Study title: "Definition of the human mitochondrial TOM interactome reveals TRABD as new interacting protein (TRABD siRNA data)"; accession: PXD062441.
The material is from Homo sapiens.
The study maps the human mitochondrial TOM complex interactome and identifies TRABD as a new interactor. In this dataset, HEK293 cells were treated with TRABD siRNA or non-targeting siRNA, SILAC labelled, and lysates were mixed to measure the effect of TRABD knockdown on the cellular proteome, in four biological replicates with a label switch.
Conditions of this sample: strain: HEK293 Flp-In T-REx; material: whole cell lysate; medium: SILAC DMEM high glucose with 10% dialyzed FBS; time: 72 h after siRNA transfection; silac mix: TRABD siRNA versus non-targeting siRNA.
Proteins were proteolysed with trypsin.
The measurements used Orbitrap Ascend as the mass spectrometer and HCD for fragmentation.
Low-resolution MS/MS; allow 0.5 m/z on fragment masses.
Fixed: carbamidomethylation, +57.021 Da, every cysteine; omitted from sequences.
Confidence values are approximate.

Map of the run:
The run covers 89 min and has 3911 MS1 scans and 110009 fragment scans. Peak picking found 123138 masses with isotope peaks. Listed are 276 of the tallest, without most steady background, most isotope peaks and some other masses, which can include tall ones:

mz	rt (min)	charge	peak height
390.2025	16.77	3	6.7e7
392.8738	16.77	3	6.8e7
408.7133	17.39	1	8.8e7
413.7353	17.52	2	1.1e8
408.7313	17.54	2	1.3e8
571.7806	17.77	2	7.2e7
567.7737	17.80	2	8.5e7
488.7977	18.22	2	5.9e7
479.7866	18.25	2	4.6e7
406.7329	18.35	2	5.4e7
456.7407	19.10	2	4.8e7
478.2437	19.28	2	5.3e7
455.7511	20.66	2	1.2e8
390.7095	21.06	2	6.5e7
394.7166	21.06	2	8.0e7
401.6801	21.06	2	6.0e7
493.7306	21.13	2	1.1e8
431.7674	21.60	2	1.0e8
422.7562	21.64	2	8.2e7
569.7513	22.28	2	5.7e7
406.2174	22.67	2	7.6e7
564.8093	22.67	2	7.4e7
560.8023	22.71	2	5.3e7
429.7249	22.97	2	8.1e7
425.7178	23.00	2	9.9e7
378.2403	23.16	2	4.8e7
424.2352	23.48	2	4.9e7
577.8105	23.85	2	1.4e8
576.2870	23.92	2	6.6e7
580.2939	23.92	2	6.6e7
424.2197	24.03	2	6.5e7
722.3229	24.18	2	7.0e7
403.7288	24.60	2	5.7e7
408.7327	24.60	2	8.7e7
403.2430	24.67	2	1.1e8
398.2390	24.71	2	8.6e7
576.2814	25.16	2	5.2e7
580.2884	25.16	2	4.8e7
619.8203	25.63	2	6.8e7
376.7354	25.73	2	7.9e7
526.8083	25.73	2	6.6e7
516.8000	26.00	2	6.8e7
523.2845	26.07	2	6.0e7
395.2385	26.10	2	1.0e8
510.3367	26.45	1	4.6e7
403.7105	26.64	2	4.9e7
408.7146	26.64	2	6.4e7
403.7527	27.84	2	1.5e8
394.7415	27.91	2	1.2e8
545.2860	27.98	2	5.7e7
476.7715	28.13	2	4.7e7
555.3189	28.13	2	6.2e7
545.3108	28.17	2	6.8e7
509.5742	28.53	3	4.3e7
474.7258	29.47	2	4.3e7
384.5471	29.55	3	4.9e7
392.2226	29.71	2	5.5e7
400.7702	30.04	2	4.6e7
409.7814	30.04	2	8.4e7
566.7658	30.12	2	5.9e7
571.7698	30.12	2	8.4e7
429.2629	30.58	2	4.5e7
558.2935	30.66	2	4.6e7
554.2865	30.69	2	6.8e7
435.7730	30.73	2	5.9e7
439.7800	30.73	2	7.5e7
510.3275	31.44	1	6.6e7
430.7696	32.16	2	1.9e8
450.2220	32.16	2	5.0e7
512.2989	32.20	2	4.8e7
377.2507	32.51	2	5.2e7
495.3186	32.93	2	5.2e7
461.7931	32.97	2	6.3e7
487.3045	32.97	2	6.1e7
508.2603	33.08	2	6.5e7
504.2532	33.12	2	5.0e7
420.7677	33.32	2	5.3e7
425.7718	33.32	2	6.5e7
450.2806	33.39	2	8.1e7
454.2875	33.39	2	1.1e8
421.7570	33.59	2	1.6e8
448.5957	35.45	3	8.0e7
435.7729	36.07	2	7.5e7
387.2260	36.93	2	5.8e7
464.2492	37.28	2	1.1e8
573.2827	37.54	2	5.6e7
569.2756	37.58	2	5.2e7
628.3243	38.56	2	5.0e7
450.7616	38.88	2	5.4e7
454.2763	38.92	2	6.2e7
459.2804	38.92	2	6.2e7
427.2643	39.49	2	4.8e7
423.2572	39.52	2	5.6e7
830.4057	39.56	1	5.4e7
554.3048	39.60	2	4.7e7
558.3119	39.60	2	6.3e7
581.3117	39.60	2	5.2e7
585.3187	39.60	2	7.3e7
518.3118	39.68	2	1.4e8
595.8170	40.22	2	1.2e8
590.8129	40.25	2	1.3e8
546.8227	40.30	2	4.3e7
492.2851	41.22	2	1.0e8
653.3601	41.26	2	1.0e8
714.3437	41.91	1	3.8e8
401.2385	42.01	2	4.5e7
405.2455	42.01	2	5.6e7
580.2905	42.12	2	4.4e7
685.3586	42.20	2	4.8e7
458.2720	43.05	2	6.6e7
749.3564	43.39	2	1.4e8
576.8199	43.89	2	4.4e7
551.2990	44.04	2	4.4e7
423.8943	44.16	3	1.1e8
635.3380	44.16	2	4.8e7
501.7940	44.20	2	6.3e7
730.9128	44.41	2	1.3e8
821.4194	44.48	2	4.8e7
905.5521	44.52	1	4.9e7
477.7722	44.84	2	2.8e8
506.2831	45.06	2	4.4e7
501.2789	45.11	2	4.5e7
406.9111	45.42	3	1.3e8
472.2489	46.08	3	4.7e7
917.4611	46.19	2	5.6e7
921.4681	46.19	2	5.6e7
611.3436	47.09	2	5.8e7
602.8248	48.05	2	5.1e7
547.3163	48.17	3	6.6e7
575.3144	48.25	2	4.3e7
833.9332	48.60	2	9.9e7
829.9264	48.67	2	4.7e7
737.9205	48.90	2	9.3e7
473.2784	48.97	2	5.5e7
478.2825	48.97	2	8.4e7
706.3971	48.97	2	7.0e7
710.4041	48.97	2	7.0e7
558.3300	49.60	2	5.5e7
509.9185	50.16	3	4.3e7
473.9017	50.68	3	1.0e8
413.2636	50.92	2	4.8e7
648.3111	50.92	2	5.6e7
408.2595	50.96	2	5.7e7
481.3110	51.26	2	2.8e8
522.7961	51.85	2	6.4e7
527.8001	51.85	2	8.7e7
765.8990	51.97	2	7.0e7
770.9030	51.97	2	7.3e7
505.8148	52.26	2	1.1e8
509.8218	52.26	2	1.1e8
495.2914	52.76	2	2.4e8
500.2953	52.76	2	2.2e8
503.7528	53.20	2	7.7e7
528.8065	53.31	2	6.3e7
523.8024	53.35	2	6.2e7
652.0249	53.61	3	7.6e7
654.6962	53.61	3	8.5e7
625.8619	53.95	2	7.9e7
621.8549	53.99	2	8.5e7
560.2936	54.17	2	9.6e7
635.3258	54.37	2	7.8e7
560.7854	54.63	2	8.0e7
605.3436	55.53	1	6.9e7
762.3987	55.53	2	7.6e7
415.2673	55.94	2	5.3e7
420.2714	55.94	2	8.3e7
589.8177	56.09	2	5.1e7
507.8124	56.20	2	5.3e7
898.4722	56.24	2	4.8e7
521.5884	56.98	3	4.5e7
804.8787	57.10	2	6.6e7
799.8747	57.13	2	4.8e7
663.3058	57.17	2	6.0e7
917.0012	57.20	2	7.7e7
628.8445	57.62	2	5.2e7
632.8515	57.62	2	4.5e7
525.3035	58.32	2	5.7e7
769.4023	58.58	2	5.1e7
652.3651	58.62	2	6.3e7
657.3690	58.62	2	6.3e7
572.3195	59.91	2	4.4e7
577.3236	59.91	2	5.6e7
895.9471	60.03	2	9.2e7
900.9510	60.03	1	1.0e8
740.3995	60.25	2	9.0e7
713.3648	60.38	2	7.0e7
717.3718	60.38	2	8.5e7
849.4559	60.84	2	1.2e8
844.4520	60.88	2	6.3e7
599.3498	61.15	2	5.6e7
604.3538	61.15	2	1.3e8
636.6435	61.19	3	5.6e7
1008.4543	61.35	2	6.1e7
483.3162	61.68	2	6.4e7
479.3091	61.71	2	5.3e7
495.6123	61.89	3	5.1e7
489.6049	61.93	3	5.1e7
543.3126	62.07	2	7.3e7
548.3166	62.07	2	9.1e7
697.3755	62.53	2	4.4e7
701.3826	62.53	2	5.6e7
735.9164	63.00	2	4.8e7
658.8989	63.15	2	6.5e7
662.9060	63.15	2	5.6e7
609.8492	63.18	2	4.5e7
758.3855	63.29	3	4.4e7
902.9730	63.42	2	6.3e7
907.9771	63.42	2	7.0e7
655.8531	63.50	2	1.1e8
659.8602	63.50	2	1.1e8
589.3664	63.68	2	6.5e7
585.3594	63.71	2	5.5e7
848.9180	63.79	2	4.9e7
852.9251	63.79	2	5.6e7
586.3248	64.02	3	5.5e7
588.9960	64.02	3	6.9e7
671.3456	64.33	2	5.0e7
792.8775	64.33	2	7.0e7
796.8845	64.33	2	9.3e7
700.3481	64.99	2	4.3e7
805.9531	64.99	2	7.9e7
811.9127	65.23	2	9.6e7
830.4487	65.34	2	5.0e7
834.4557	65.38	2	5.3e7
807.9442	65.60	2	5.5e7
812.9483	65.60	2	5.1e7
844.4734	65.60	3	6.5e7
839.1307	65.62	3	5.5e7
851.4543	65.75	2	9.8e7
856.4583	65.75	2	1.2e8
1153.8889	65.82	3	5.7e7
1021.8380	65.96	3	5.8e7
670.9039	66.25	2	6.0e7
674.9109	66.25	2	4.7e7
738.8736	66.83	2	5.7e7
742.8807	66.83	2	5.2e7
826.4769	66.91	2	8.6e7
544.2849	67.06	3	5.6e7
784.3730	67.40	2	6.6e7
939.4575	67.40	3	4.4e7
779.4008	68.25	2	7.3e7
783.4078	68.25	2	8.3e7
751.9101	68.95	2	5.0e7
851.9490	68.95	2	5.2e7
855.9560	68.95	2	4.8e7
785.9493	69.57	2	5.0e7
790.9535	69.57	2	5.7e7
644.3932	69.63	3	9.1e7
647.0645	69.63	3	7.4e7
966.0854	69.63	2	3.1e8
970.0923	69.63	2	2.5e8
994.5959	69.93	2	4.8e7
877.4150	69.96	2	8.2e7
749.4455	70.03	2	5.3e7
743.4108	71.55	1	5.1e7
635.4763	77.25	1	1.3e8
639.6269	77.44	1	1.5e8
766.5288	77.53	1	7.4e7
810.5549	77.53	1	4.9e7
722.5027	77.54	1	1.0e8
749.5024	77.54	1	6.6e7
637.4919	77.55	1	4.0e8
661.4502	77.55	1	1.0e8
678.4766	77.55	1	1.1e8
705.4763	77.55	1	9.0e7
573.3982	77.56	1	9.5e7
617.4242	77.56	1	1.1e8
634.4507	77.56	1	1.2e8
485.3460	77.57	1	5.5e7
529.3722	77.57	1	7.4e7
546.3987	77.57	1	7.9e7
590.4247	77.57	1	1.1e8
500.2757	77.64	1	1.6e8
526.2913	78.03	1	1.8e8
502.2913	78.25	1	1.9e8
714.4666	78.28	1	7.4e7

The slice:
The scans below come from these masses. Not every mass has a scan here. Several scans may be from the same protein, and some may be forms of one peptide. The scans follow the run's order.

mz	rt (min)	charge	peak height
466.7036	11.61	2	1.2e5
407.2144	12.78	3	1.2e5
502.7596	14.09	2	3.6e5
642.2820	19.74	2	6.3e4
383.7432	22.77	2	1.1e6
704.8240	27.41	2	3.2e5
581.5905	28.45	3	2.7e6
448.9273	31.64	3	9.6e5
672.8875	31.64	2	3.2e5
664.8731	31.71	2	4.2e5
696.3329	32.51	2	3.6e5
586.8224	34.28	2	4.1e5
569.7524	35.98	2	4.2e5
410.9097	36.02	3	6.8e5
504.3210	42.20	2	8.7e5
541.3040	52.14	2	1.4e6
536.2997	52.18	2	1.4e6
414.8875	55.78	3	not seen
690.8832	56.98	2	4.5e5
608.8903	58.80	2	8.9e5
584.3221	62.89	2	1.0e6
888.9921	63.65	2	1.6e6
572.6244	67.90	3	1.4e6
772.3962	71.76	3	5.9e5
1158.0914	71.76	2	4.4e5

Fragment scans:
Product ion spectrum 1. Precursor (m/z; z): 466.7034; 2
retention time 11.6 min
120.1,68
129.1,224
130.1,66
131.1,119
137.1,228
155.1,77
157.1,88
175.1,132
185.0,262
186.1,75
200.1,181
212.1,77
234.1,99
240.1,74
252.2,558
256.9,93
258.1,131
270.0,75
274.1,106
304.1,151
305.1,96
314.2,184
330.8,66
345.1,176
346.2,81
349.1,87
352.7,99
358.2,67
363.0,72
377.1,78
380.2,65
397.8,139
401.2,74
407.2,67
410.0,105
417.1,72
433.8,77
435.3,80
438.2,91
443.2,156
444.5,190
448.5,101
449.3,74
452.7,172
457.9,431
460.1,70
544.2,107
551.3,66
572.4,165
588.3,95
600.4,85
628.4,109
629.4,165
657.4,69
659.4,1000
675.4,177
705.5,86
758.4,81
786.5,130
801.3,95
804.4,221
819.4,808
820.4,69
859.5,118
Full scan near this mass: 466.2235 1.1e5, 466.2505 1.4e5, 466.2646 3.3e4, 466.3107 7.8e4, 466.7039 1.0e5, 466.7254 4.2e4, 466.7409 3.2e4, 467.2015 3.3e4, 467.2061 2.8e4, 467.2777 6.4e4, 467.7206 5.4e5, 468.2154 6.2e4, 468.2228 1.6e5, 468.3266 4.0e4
Assignments:
m/z 185.0: y1
m/z 314.2: y2
m/z 443.2: y3
m/z 572.4: y4
m/z 659.4: y5
m/z 819.4: y6
m/z 274.1: b2
m/z 801.3: y6-H2O
m/z 457.9: p-H2O^2+
m/z 820.4: y6 iso1
ID: ICSEEER(+10) [99%]
From: MICOS complex subunit MIC19 (CHCHD3, Q9NX63)

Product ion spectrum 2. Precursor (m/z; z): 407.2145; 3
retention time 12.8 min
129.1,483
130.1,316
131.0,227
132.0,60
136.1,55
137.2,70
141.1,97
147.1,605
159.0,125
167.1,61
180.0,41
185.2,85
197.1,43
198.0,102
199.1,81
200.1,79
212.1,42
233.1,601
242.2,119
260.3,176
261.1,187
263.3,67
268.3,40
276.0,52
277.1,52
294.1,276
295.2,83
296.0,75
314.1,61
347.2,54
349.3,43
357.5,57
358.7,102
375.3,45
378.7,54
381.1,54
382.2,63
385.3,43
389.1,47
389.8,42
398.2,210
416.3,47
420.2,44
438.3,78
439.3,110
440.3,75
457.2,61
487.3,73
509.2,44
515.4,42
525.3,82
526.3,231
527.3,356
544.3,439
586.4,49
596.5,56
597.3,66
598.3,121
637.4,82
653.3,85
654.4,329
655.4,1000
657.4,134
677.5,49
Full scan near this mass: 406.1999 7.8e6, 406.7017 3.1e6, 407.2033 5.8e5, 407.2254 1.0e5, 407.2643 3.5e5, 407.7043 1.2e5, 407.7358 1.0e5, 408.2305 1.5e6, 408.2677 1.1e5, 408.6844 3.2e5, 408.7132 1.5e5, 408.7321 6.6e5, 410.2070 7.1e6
Assignments:
m/z 147.1: y1
m/z 276.0: y2
m/z 389.1: y3
m/z 526.3: y4
m/z 416.3: b7^2+
m/z 129.1: y1-H2O
m/z 358.7: b9^3+ or y9-H2O^3+
ID: KETTSFHLEK [80%]; or MAPSRNGM(ox)VLK [5%]
More than one sequence is compatible with the scan.
From: T cell receptor alpha variable 9-1 (TRAV9-1, A0A075B6T8) (or a close relative), if the peptide is right

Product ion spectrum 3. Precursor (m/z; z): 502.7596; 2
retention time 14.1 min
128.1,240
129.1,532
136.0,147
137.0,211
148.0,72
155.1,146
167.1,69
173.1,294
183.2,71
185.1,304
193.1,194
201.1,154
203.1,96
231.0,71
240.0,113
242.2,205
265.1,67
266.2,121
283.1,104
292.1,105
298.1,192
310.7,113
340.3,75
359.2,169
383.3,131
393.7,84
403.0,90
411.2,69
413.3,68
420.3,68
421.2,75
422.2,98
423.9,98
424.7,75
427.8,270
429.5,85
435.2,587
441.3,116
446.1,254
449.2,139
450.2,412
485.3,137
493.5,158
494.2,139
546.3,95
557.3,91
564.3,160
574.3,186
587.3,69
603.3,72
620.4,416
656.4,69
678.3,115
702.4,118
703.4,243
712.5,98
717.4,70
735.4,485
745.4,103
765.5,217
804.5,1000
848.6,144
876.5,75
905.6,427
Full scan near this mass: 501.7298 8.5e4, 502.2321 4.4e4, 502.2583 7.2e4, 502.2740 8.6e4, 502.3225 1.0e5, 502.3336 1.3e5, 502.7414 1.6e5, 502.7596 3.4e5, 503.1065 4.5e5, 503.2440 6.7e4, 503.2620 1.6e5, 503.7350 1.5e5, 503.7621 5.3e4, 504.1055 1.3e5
Assignments:
m/z 155.1: y1
m/z 283.1: y2
m/z 446.1: y3
m/z 574.3: y4
m/z 703.4: y5
m/z 804.5: y6
m/z 905.6: y7
m/z 201.1: b2
m/z 137.0: y1-H2O
m/z 265.1: y2-H2O
m/z 266.2: y2-NH3
m/z 183.2: b2-H2O
m/z 413.3: b4-H2O
m/z 173.1: a2
m/z 136.0: immonium Y
ID: VTTEQYQK(+8) [99%]
From: MICOS complex subunit MIC19 (CHCHD3, Q9NX63)

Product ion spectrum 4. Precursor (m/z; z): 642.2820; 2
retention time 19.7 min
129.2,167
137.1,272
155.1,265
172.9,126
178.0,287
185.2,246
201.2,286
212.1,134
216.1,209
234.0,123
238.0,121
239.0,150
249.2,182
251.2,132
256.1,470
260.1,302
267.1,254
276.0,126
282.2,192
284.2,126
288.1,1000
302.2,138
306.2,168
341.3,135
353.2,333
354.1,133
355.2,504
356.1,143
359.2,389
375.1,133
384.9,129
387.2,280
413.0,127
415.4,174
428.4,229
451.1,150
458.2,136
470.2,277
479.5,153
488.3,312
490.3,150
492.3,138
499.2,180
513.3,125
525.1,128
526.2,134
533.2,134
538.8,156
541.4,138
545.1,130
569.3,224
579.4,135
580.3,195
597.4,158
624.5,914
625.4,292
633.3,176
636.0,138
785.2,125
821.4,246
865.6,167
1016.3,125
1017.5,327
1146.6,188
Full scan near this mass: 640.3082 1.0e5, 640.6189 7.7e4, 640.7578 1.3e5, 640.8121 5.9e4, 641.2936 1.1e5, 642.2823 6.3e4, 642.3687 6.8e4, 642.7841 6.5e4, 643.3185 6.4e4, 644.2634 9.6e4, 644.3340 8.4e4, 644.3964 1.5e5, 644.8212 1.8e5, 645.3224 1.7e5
Assignments:
m/z 155.1: y1
m/z 428.4: y3
m/z 499.2: y4
m/z 1017.5: y9
m/z 1146.6: y10
m/z 267.1: b2
m/z 256.1: b5^2+
m/z 785.2: b7
m/z 1016.3: b9
m/z 137.1: y1-H2O
m/z 251.2: y2-NH3
m/z 249.2: b2-H2O
m/z 306.2: b3-H2O
m/z 492.3: b5-H2O
m/z 633.3: p-H2O^2+
ID: HEGVSCDACLK(+8) [99%]
From: E3 ubiquitin-protein ligase KCMF1 (KCMF1, Q9P0J7)

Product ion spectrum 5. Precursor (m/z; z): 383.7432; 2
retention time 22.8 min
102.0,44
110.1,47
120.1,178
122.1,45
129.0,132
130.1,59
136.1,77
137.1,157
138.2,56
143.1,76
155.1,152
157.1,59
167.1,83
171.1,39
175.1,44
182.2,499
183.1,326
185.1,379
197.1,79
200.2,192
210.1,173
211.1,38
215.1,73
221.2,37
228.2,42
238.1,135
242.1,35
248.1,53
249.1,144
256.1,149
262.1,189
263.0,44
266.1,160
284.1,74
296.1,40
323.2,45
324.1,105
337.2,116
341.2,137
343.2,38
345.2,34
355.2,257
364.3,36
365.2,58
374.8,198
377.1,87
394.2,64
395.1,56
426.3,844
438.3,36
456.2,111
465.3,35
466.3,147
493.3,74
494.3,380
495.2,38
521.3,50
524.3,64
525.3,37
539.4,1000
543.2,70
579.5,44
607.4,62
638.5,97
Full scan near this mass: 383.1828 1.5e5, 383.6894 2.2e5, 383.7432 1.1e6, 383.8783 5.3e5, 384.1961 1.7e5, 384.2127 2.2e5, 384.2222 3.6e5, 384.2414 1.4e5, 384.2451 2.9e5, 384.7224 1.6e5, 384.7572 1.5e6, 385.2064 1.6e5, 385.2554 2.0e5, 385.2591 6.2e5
Assignments:
m/z 185.1: y1
m/z 256.1: y2
m/z 355.2: y3
m/z 426.3: y4
m/z 539.4: y5
m/z 638.5: y6
m/z 228.2: b2
m/z 341.2: b3
m/z 167.1: y1-H2O
m/z 238.1: y2-H2O
m/z 337.2: y3-H2O
m/z 210.1: b2-H2O
m/z 323.2: b3-H2O
m/z 324.1: b3-NH3
m/z 394.2: b4-H2O
m/z 493.3: b5-H2O
m/z 494.3: b5-NH3
m/z 200.2: a2
m/z 374.8: p-H2O^2+
m/z 495.2: b5-NH3 iso1
ID: QVIAVAR(+10) [99%]
From: Developmentally-regulated GTP-binding protein 1 (DRG1, Q9Y295) (or a close relative)

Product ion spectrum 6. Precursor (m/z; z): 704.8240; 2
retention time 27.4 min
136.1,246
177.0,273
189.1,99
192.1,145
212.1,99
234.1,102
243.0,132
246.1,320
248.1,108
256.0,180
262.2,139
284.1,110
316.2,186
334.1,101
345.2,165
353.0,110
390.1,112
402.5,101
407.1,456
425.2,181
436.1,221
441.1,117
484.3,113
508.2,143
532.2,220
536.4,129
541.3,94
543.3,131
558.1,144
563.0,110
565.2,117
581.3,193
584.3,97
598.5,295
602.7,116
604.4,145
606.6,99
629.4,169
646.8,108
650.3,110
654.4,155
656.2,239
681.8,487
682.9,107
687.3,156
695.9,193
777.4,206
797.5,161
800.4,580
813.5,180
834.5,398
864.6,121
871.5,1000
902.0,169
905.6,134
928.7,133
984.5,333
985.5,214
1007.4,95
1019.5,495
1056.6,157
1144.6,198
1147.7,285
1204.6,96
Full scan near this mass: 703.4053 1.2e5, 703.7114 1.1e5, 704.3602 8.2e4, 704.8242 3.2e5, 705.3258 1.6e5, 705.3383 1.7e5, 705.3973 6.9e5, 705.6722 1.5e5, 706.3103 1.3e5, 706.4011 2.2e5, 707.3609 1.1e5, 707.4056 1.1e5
Assignments:
m/z 629.4: y5
m/z 800.4: y7
m/z 871.5: y8
m/z 984.5: y9
m/z 1144.6: y10
m/z 425.2: b3
m/z 407.1: b3-H2O
m/z 581.3: a5
m/z 695.9: p-H2O^2+
m/z 985.5: y9 iso1
ID: YTCIAGNSCNIK(+8) [75%]
From: Inactive tyrosine-protein kinase 7 (PTK7, Q13308), if the peptide is right

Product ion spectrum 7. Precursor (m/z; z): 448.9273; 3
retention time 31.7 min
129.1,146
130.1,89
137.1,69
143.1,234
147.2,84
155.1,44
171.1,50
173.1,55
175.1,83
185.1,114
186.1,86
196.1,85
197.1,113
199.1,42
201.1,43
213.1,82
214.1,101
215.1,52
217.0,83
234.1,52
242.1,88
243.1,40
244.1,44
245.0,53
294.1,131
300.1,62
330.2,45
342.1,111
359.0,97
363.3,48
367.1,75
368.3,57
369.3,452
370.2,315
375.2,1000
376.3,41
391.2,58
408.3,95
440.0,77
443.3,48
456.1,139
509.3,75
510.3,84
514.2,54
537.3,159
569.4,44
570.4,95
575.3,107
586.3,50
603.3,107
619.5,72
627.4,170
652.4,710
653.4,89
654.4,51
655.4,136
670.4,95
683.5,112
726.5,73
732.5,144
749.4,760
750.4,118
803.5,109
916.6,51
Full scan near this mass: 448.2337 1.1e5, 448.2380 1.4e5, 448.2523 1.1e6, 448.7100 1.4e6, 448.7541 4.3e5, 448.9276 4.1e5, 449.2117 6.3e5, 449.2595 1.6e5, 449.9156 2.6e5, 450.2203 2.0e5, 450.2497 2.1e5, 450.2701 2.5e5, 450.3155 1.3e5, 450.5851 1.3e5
Assignments:
m/z 155.1: y1
m/z 619.5: y5
m/z 732.5: y6
m/z 803.5: y7
m/z 916.6: y8
m/z 171.1: b2
m/z 300.1: b3
m/z 726.5: b7
m/z 143.1: a2
ID: VAEELALEQAK(+8)K(+8) [60%]
From: MICOS complex subunit MIC19 (CHCHD3, Q9NX63), if the peptide is right

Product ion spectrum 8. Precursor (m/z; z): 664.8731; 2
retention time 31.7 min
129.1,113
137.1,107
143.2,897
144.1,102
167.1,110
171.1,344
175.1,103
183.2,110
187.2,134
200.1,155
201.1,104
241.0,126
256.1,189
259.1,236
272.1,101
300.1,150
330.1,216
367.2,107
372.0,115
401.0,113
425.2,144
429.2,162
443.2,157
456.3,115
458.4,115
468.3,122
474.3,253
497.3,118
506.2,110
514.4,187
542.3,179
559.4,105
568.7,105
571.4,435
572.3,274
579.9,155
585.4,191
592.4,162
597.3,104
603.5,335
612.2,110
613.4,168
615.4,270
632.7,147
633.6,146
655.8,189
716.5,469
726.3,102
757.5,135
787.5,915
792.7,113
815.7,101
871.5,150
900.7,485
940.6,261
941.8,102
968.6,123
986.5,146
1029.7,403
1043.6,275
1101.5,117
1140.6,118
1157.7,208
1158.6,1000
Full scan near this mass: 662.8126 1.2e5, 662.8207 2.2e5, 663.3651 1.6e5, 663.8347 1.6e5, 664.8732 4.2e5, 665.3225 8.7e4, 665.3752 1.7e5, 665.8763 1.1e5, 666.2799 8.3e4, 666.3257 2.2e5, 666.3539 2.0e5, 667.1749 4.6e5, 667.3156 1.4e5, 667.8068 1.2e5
Assignments:
m/z 474.3: y4
m/z 603.5: y5
m/z 716.5: y6
m/z 787.5: y7
m/z 900.7: y8
m/z 1029.7: y9
m/z 1158.6: y10
m/z 579.9: y10^2+
m/z 615.4: y11^2+
m/z 171.1: b2
m/z 300.1: b3
m/z 429.2: b4
m/z 542.3: b5
m/z 613.4: b6
m/z 726.3: b7
m/z 129.1: y1-H2O
m/z 456.3: y4-H2O
m/z 143.2: a2
m/z 272.1: a3
m/z 514.4: a5
m/z 585.4: y5-H2O or a6
ID: VAEELALEQAKK [99%]
From: MICOS complex subunit MIC19 (CHCHD3, Q9NX63)

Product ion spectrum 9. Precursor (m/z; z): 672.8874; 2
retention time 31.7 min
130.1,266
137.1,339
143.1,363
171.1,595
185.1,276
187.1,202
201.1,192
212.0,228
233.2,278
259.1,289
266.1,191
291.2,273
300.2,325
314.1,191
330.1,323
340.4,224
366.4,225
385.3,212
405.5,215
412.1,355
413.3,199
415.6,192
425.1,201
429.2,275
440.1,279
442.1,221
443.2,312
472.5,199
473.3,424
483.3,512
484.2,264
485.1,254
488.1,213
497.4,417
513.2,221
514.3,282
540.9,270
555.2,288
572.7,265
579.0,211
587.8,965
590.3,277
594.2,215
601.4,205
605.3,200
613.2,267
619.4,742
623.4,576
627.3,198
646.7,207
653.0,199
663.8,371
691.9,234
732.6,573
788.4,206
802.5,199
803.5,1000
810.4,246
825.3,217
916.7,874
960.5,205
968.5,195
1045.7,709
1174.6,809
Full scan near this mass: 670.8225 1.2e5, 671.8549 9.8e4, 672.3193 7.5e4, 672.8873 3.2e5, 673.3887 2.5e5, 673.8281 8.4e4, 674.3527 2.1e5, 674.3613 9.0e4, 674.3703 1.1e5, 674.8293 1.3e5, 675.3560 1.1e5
Compared with scan 8, the neutral mass is about 16.03 Da heavier. The peaks in common include that scan's b2, b3, b4 and b6. Shifted by that mass: that scan's y5 to 619.4, y6 to 732.6, y7 to 803.5, y8 to 916.7, y9 to 1045.7.
Assignments:
m/z 291.2: y2
m/z 619.4: y5
m/z 732.6: y6
m/z 803.5: y7
m/z 916.7: y8
m/z 1045.7: y9
m/z 1174.6: y10
m/z 587.8: y10^2+
m/z 623.4: y11^2+
m/z 171.1: b2
m/z 300.2: b3
m/z 429.2: b4
m/z 613.2: b6
m/z 137.1: y1-H2O
m/z 472.5: y4-H2O
m/z 601.4: y5-H2O
m/z 143.1: a2
m/z 514.3: a5
m/z 663.8: p-H2O^2+
ID: VAEELALEQAK(+8)K(+8) [99%]
From: MICOS complex subunit MIC19 (CHCHD3, Q9NX63)

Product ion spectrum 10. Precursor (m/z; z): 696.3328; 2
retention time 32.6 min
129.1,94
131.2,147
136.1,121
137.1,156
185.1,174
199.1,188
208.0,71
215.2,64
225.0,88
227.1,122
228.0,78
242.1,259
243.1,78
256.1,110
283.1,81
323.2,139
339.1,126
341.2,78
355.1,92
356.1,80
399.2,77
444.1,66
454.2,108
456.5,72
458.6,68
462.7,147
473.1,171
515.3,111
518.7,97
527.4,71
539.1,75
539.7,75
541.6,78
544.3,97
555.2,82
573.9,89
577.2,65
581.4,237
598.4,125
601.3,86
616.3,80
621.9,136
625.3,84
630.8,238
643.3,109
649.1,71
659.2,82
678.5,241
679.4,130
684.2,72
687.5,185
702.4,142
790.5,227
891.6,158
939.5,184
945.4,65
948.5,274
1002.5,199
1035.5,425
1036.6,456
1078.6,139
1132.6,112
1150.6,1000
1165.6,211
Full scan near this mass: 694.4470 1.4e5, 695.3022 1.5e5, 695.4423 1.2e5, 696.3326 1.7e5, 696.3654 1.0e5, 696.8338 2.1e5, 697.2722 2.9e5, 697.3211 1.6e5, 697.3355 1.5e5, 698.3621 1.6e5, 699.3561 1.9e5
Assignments:
m/z 185.1: y1
m/z 256.1: y2
m/z 355.1: y3
m/z 515.3: y4
m/z 643.3: y5
m/z 790.5: y6
m/z 891.6: y7
m/z 948.5: y8
m/z 1035.5: y9
m/z 1150.6: y10
m/z 242.1: b2
m/z 444.1: b4
m/z 625.3: y5-H2O
m/z 1132.6: y10-H2O
m/z 225.0: b2-NH3
m/z 339.1: b3-H2O
m/z 687.5: p-H2O^2+
ID: LQDSGTFQCVAR(+10) [99%]
From: Inactive tyrosine-protein kinase 7 (PTK7, Q13308)

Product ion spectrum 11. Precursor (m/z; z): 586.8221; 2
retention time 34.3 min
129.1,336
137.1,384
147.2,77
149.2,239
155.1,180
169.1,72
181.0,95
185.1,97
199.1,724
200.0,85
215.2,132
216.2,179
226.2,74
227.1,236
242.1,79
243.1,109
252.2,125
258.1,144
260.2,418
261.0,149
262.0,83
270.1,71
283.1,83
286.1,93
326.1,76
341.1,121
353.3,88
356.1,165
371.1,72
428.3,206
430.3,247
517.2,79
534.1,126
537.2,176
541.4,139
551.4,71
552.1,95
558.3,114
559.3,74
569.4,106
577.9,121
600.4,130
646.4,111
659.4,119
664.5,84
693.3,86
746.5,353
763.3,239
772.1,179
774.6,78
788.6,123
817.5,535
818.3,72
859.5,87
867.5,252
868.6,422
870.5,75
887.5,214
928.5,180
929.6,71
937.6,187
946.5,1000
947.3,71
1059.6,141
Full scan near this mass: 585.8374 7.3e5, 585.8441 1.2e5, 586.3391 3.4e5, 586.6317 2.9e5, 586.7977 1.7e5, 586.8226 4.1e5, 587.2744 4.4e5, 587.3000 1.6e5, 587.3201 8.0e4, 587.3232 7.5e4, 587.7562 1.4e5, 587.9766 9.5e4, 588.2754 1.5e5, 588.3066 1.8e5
Assignments:
m/z 155.1: y1
m/z 283.1: y2
m/z 430.3: y3
m/z 558.3: y4
m/z 659.4: y5
m/z 746.5: y6
m/z 817.5: y7
m/z 946.5: y8
m/z 1059.6: y9
m/z 227.1: b2
m/z 137.1: y1-H2O
m/z 928.5: y8-H2O
m/z 199.1: a2
m/z 577.9: p-H2O^2+
m/z 818.3: y7 iso1
m/z 929.6: y8-H2O iso1
ID: LLEASTQFQK(+8) [99%]
From: Solute carrier family 12 member 2 (SLC12A2, P55011)

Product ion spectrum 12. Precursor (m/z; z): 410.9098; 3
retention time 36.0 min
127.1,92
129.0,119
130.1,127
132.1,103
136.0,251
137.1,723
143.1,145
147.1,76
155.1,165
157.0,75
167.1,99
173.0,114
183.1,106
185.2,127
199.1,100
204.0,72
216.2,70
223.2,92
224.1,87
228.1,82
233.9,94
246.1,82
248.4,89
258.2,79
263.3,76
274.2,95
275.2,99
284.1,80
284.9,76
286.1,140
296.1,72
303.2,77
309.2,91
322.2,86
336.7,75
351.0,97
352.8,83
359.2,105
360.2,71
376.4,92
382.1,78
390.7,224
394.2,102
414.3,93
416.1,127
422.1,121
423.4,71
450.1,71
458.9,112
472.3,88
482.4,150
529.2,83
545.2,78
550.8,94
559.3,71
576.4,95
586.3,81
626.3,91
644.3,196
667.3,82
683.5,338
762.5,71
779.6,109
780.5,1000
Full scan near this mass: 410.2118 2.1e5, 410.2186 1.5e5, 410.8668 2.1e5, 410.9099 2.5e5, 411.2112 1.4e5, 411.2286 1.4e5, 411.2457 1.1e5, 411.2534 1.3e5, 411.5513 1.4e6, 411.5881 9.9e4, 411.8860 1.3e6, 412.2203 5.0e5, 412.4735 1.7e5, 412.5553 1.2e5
Assignments:
m/z 155.1: y1
m/z 359.2: y3
m/z 472.3: y4
m/z 586.3: y5
m/z 683.5: y6
m/z 780.5: y7
m/z 390.7: y7^2+
m/z 458.9: y8^2+
m/z 559.3: y10^2+
m/z 228.1: b2
m/z 137.1: y1-H2O
m/z 423.4: a4
ID: LNSK(+8)PPNIGFK(+8) [99%]
From: Developmentally-regulated GTP-binding protein 1 (DRG1, Q9Y295)

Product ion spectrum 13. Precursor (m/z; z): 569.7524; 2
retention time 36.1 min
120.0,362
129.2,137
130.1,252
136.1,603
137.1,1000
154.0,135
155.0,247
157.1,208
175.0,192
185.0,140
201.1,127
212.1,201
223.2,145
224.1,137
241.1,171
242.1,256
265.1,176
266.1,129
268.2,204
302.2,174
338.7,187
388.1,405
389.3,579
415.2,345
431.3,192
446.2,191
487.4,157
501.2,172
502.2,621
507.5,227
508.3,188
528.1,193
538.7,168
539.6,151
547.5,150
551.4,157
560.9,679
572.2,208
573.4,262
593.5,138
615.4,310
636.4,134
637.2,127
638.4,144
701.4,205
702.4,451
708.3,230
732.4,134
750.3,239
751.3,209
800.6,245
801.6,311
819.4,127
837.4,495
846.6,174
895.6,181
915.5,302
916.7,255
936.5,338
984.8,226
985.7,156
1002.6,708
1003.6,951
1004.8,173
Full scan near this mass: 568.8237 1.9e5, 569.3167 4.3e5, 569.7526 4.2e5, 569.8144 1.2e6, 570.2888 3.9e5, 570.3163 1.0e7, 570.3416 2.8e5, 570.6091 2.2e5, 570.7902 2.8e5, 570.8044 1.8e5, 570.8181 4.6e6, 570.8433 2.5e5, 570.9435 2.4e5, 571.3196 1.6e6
Assignments:
m/z 155.0: y1
m/z 446.2: y3
m/z 593.5: y4
m/z 708.3: y5
m/z 837.4: y6
m/z 936.5: y7
m/z 302.2: b3
m/z 431.3: b4
m/z 137.1: y1-H2O
m/z 268.2: y2-H2O
m/z 185.0: b2-H2O
m/z 560.9: p-H2O^2+
m/z 120.0: immonium F
ID: TTVEDFCMK(+8) [99%]
From: Developmentally-regulated GTP-binding protein 1 (DRG1, Q9Y295)

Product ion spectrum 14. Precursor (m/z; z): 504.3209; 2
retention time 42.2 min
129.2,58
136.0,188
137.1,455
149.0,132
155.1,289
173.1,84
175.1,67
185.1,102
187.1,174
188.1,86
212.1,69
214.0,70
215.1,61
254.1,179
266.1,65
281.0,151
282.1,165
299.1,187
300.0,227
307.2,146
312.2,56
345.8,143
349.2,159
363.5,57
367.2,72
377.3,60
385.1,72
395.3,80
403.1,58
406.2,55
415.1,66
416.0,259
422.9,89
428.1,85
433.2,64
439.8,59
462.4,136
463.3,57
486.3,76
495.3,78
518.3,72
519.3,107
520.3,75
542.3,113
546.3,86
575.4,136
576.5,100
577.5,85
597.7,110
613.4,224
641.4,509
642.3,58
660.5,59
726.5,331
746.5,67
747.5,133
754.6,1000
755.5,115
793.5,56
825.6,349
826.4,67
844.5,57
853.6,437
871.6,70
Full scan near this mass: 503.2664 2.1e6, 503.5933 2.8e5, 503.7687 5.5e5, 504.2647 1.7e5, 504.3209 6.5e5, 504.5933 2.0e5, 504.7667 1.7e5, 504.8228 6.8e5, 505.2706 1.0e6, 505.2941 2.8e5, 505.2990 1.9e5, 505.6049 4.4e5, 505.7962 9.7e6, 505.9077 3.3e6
Assignments:
m/z 155.1: y1
m/z 254.1: y2
m/z 613.4: y5
m/z 307.2: y5^2+
m/z 395.3: b3
m/z 542.3: b4
m/z 641.4: b5
m/z 754.6: b6
m/z 853.6: b7
m/z 137.1: y1-H2O
m/z 377.3: b3-H2O
m/z 726.5: a6
m/z 495.3: p-H2O^2+
m/z 642.3: b5 iso1
m/z 755.5: b6 iso1
ID: LR(+10)DFVLVK(+8) [98%]
From: Histone acetyltransferase type B catalytic subunit (HAT1, O14929)

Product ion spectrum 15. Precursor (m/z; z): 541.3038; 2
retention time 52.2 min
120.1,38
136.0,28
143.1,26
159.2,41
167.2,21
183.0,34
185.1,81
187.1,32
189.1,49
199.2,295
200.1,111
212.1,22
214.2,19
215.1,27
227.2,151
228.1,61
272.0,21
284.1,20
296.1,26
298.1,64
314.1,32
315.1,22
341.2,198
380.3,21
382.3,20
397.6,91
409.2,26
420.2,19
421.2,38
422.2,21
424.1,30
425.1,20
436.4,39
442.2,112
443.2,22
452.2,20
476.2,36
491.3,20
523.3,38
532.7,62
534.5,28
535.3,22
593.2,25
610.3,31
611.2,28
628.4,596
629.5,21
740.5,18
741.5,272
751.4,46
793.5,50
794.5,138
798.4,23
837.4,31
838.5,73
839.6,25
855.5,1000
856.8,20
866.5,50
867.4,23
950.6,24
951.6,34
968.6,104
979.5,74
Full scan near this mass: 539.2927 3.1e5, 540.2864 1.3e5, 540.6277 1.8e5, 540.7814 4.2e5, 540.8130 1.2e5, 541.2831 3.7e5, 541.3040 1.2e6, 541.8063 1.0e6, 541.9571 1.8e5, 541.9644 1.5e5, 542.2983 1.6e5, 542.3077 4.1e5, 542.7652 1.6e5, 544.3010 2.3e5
Assignments:
m/z 185.1: y1
m/z 442.2: y3
m/z 628.4: y4
m/z 741.5: y5
m/z 855.5: y6
m/z 968.6: y7
m/z 227.2: b2
m/z 341.2: b3
m/z 167.2: y1-H2O
m/z 610.3: y4-H2O
m/z 837.4: y6-H2O
m/z 838.5: y6-NH3
m/z 950.6: y7-H2O
m/z 951.6: y7-NH3
m/z 436.4: b4-H2O
m/z 751.4: b6-NH3
m/z 199.2: a2
m/z 159.2: immonium W
m/z 443.2: y3 iso1
m/z 629.5: y4 iso1
m/z 839.6: y6-NH3 iso1
ID: LLNIWQER(+10) [99%]
From: Regulation of nuclear pre-mRNA domain-containing protein 1B (RPRD1B, Q9NQG5)

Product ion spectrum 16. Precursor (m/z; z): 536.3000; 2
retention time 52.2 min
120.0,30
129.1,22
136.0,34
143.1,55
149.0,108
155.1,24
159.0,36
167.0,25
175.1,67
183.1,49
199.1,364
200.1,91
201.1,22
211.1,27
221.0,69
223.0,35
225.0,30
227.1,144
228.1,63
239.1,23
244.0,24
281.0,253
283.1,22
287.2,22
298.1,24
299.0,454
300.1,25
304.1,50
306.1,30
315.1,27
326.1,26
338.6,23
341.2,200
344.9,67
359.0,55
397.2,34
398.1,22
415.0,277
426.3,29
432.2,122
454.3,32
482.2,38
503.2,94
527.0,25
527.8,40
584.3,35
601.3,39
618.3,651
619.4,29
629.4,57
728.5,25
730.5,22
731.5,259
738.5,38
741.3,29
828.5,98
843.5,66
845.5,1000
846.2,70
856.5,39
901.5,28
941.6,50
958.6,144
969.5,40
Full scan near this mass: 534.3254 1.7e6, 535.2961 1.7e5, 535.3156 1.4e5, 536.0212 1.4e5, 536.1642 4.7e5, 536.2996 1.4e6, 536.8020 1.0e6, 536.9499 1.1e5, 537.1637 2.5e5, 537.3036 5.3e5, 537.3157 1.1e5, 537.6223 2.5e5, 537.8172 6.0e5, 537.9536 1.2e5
Compared with scan 15, this peptide measures about 10.01 Da lighter. The peaks in common include scan 15's b2 and b3. Shifted by that mass: that scan's y1 to 175.1, y3 to 432.2, y4 to 618.3, y5 to 731.5, y6 to 845.5.
Assignments:
m/z 175.1: y1
m/z 304.1: y2
m/z 432.2: y3
m/z 618.3: y4
m/z 731.5: y5
m/z 845.5: y6
m/z 958.6: y7
m/z 227.1: b2
m/z 341.2: b3
m/z 454.3: b4
m/z 287.2: y2-NH3
m/z 601.3: y4-NH3
m/z 828.5: y6-NH3
m/z 199.1: a2
m/z 159.0: immonium W
m/z 619.4: y4 iso1
ID: LLNIWQER [99%]
From: Regulation of nuclear pre-mRNA domain-containing protein 1B (RPRD1B, Q9NQG5)

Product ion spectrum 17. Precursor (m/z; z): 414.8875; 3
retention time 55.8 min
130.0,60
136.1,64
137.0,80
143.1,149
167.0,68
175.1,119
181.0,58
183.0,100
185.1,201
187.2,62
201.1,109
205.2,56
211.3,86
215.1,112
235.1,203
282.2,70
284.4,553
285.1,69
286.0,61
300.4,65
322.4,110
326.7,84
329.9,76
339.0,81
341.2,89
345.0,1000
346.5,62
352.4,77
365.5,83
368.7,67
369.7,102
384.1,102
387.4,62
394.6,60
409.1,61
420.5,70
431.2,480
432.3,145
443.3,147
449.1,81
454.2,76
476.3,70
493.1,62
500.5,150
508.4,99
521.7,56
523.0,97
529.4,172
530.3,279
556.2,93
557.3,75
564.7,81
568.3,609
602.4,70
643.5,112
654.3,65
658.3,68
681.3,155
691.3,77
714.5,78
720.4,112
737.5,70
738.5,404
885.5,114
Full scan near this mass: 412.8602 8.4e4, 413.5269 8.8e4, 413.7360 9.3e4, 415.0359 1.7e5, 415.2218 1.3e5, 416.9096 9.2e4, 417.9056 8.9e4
Assignments:
m/z 185.1: y1
m/z 431.2: y3
m/z 568.3: y4
m/z 681.3: y5
m/z 341.2: y5^2+
m/z 738.5: y6
m/z 369.7: y6^2+
m/z 885.5: y7
m/z 443.3: y7^2+
m/z 556.2: y9-H2O^2+
m/z 215.1: a2
m/z 432.3: y3 iso1
ID: IEDFGLHFVR(+10) [99%]
From: Inositol polyphosphate 5-phosphatase K (INPP5K, Q9BT40)

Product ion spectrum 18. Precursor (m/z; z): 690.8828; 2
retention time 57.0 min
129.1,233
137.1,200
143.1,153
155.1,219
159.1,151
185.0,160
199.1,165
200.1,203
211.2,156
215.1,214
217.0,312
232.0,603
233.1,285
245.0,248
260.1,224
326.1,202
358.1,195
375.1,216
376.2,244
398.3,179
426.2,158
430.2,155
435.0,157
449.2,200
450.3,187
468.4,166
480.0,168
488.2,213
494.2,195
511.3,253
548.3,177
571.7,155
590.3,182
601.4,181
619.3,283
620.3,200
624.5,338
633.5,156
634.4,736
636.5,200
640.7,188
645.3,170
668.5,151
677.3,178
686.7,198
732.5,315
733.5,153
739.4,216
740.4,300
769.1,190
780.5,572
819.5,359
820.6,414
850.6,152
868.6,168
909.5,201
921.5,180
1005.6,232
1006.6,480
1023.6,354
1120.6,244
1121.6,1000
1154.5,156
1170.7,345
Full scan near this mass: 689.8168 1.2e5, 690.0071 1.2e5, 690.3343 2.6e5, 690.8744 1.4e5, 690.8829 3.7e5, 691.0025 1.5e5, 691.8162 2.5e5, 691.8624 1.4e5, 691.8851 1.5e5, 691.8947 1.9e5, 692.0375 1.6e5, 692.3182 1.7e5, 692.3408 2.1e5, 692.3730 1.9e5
Assignments:
m/z 155.1: y1
m/z 398.3: y3
m/z 511.3: y4
m/z 624.5: y5
m/z 780.5: y7
m/z 909.5: y8
m/z 1023.6: y9
m/z 1170.7: y10
m/z 634.4: y11^2+
m/z 211.2: b2
m/z 358.1: b3
m/z 601.4: b5
m/z 137.1: y1-H2O
m/z 494.2: y4-NH3
m/z 1005.6: y9-H2O
m/z 739.4: b7-H2O
m/z 740.4: b7-NH3
ID: LPFNEGVILNEK(+8) [99%]
From: ATP-binding cassette sub-family B member 10, mitochondrial (ABCB10, Q9NRK6)

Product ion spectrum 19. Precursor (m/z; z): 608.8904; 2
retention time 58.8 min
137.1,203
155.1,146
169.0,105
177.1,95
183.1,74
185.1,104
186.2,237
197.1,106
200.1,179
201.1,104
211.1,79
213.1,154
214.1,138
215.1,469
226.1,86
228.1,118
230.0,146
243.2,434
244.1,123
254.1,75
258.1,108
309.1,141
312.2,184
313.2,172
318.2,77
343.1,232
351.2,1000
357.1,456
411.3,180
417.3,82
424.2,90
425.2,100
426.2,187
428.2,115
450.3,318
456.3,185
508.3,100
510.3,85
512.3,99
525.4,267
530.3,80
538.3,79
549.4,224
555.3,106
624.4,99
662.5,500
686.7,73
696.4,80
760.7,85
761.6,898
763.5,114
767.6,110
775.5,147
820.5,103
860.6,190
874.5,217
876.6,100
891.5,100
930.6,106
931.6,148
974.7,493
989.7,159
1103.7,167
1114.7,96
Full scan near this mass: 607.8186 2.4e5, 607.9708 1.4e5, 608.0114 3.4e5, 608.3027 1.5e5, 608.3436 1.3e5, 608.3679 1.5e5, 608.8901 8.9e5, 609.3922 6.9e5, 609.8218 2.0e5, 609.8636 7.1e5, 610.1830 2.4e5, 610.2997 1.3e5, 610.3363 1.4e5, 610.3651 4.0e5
Assignments:
m/z 155.1: y1
m/z 254.1: y2
m/z 351.2: y3
m/z 450.3: y4
m/z 549.4: y5
m/z 662.5: y6
m/z 761.6: y7
m/z 860.6: y8
m/z 974.7: y9
m/z 1103.7: y10
m/z 243.2: b2
m/z 357.1: b3
m/z 456.3: b4
m/z 555.3: b5
m/z 767.6: b7
m/z 137.1: y1-H2O
m/z 538.3: b5-NH3
m/z 215.1: a2
m/z 428.2: a4
ID: IENVVLVVPVK(+8) [99%]
From: Xaa-Pro aminopeptidase 1 (XPNPEP1, Q9NQW7)

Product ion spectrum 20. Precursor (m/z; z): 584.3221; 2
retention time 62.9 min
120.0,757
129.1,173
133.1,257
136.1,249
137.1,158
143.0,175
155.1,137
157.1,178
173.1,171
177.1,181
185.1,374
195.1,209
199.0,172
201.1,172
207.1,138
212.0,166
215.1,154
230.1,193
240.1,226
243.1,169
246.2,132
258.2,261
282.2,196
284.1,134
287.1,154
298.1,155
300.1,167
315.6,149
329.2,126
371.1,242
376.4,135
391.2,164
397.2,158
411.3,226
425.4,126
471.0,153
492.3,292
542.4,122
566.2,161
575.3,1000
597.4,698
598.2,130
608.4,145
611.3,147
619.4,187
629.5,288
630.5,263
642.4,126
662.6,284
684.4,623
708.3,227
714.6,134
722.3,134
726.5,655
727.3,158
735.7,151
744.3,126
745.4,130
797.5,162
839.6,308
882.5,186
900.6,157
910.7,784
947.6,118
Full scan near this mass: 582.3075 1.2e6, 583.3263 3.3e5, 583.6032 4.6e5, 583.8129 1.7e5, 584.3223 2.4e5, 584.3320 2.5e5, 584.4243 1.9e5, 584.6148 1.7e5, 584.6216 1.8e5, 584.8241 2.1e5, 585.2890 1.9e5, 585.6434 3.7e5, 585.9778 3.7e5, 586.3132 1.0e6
Assignments:
m/z 185.1: y1
m/z 298.1: y2
m/z 411.3: y3
m/z 597.4: y4
m/z 726.5: y5
m/z 839.6: y6
m/z 910.7: y7
m/z 258.2: b2
m/z 329.2: b3
m/z 240.1: b2-H2O
m/z 230.1: a2
m/z 575.3: p-H2O^2+
m/z 598.2: y4 iso1
ID: QEALEWLIR(+10) [99%]
From: Xaa-Pro aminopeptidase 1 (XPNPEP1, Q9NQW7)

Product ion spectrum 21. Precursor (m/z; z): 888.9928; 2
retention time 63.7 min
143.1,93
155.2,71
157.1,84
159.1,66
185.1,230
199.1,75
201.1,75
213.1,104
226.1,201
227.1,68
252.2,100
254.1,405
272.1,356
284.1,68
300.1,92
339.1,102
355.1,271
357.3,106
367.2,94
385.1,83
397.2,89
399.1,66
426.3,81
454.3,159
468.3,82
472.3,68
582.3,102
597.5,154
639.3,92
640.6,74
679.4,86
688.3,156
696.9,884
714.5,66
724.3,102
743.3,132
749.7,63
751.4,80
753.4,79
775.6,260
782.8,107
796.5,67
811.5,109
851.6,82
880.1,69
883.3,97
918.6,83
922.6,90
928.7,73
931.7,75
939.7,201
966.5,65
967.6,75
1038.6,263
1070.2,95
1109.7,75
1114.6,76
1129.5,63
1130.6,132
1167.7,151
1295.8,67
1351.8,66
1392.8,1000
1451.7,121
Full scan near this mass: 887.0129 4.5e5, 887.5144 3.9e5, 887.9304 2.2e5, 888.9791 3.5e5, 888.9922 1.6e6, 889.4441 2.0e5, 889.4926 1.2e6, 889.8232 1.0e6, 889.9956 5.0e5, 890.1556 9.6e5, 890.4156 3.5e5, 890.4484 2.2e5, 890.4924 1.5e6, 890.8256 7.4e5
Assignments:
m/z 155.2: y1
m/z 284.1: y2
m/z 397.2: y3
m/z 597.5: y5
m/z 811.5: y7
m/z 939.7: y8
m/z 1038.6: y9
m/z 1167.7: y10
m/z 1295.8: y11
m/z 1392.8: y12
m/z 696.9: y12^2+
m/z 753.4: y13^2+
m/z 185.1: b2
m/z 272.1: b3
m/z 966.5: b9
m/z 679.4: y6-NH3
m/z 922.6: y8-NH3
m/z 254.1: b3-H2O
m/z 367.2: b4-H2O
m/z 157.1: a2
m/z 357.3: a4
m/z 454.3: a5
m/z 880.1: p-H2O^2+
ID: IASLPQEVQDVSLLEK(+8) [99%]
From: Regulation of nuclear pre-mRNA domain-containing protein 1B (RPRD1B, Q9NQG5)

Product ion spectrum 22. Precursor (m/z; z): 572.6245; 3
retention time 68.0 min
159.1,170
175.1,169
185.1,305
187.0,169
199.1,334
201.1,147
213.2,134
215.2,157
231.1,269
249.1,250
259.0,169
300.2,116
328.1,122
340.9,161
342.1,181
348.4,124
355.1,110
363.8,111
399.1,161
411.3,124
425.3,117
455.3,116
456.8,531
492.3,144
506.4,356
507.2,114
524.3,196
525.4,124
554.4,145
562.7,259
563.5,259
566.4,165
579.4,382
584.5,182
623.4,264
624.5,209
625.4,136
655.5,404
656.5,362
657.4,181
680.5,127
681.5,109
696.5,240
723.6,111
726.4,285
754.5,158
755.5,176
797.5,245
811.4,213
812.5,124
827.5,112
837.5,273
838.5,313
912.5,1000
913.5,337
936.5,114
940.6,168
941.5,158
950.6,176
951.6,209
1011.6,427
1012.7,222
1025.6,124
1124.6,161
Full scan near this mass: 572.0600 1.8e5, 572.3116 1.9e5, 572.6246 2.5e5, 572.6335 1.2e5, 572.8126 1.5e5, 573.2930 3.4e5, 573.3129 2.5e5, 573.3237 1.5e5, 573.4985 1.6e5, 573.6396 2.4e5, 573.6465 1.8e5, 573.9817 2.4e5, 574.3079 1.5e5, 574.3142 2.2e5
Assignments:
m/z 185.1: y1
m/z 355.1: y3
m/z 492.3: y4
m/z 579.4: y5
m/z 726.4: y6
m/z 363.8: y6^2+
m/z 797.5: y7
m/z 912.5: y8
m/z 456.8: y8^2+
m/z 1011.6: y9
m/z 506.4: y9^2+
m/z 1124.6: y10
m/z 249.1: a2
m/z 913.5: y8 iso1
m/z 1012.7: y9 iso1
ID: EFESVLVDAFSHVAR(+10) [99%]
From: Regulation of nuclear pre-mRNA domain-containing protein 1B (RPRD1B, Q9NQG5)

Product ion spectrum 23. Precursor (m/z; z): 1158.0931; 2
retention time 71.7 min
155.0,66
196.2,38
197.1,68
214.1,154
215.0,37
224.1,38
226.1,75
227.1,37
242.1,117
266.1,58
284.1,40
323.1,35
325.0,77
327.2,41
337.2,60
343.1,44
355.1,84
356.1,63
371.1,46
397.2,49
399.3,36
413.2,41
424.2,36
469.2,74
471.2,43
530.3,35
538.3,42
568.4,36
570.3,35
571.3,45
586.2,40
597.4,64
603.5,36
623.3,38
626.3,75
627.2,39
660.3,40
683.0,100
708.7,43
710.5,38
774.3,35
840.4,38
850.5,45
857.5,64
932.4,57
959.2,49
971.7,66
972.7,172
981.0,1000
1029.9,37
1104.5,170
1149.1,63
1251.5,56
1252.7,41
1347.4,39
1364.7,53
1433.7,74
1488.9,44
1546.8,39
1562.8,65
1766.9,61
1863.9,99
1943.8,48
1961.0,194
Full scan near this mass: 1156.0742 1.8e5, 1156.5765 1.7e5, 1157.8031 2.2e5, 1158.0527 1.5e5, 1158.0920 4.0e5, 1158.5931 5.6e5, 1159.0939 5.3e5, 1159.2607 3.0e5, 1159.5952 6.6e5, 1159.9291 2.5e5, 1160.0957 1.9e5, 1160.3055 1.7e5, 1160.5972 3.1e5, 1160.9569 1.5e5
Assignments:
m/z 155.0: y1
m/z 284.1: y2
m/z 397.2: y3
m/z 597.4: y5
m/z 710.5: y6
m/z 857.5: y7
m/z 972.7: y8
m/z 1562.8: y13
m/z 1766.9: y15
m/z 1863.9: y16
m/z 932.4: y16^2+
m/z 1961.0: y17
m/z 981.0: y17^2+
m/z 242.1: b2
m/z 355.1: b3
m/z 266.1: y2-H2O
m/z 840.4: y7-NH3
m/z 224.1: b2-H2O
m/z 337.2: b3-H2O
m/z 214.1: a2
m/z 327.2: a3
m/z 424.2: a4
m/z 1149.1: p-H2O^2+
ID: QIIPPGFCTNTNDFLSLLEK(+8) [99%]
From: Histone acetyltransferase type B catalytic subunit (HAT1, O14929)

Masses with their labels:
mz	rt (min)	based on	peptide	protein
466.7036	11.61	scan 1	ICSEEER(+10)	CHCHD3
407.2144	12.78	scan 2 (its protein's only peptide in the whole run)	KETTSFHLEK (uncertain)	TRAV9-1 (or a close relative), if the peptide is right (rests on one peptide)
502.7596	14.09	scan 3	VTTEQYQK(+8)	CHCHD3
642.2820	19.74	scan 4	HEGVSCDACLK(+8)	KCMF1
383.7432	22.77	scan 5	QVIAVAR(+10)	DRG1 (or a close relative)
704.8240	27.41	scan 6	YTCIAGNSCNIK(+8) (uncertain)	PTK7, if the peptide is right
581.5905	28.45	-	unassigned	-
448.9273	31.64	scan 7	VAEELALEQAK(+8)K(+8) (uncertain)	CHCHD3, if the peptide is right
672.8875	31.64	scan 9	VAEELALEQAK(+8)K(+8)	CHCHD3
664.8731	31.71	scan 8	VAEELALEQAKK	CHCHD3
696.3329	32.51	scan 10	LQDSGTFQCVAR(+10)	PTK7
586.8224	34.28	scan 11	LLEASTQFQK(+8)	SLC12A2
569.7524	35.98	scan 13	TTVEDFCMK(+8)	DRG1
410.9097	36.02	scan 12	LNSK(+8)PPNIGFK(+8)	DRG1
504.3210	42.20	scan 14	LR(+10)DFVLVK(+8)	HAT1
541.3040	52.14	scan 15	LLNIWQER(+10)	RPRD1B
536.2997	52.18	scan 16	LLNIWQER	RPRD1B
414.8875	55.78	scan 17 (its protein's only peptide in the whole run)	IEDFGLHFVR(+10)	INPP5K (rests on one peptide)
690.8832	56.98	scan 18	LPFNEGVILNEK(+8)	ABCB10
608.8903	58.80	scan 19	IENVVLVVPVK(+8)	XPNPEP1
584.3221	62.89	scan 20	QEALEWLIR(+10)	XPNPEP1
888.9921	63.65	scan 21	IASLPQEVQDVSLLEK(+8)	RPRD1B
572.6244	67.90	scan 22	EFESVLVDAFSHVAR(+10)	RPRD1B
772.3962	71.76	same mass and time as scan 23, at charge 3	QIIPPGFCTNTNDFLSLLEK(+8)	HAT1
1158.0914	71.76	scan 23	QIIPPGFCTNTNDFLSLLEK(+8)	HAT1

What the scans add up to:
- Scans 1, 3, 8 and 9: 3 peptides of MICOS complex subunit MIC19 (CHCHD3, Q9NX63). These scans cover residues 66-77, 111-117 and 158-165 of its 227 residues. Scan 7 may belong here too.
- Scans 5, 12 and 13: 3 peptides of Developmentally-regulated GTP-binding protein 1 (DRG1, Q9Y295). These scans cover residues 134-140, 172-182 and 316-324 of its 367 residues. 1 of the peptides could also come from a close relative.
- Scans 14 and 23: 2 peptides of Histone acetyltransferase type B catalytic subunit (HAT1, O14929). These scans cover residues 113-132 and 285-292 of its 419 residues.
- Scans 15, 16, 21 and 22: 3 peptides of Regulation of nuclear pre-mRNA domain-containing protein 1B (RPRD1B, Q9NQG5). These scans cover residues 80-94, 107-114 and 201-216 of its 326 residues.
- Scans 19 and 20: 2 peptides of Xaa-Pro aminopeptidase 1 (XPNPEP1, Q9NQW7). These scans cover residues 536-546 and 606-614 of its 623 residues.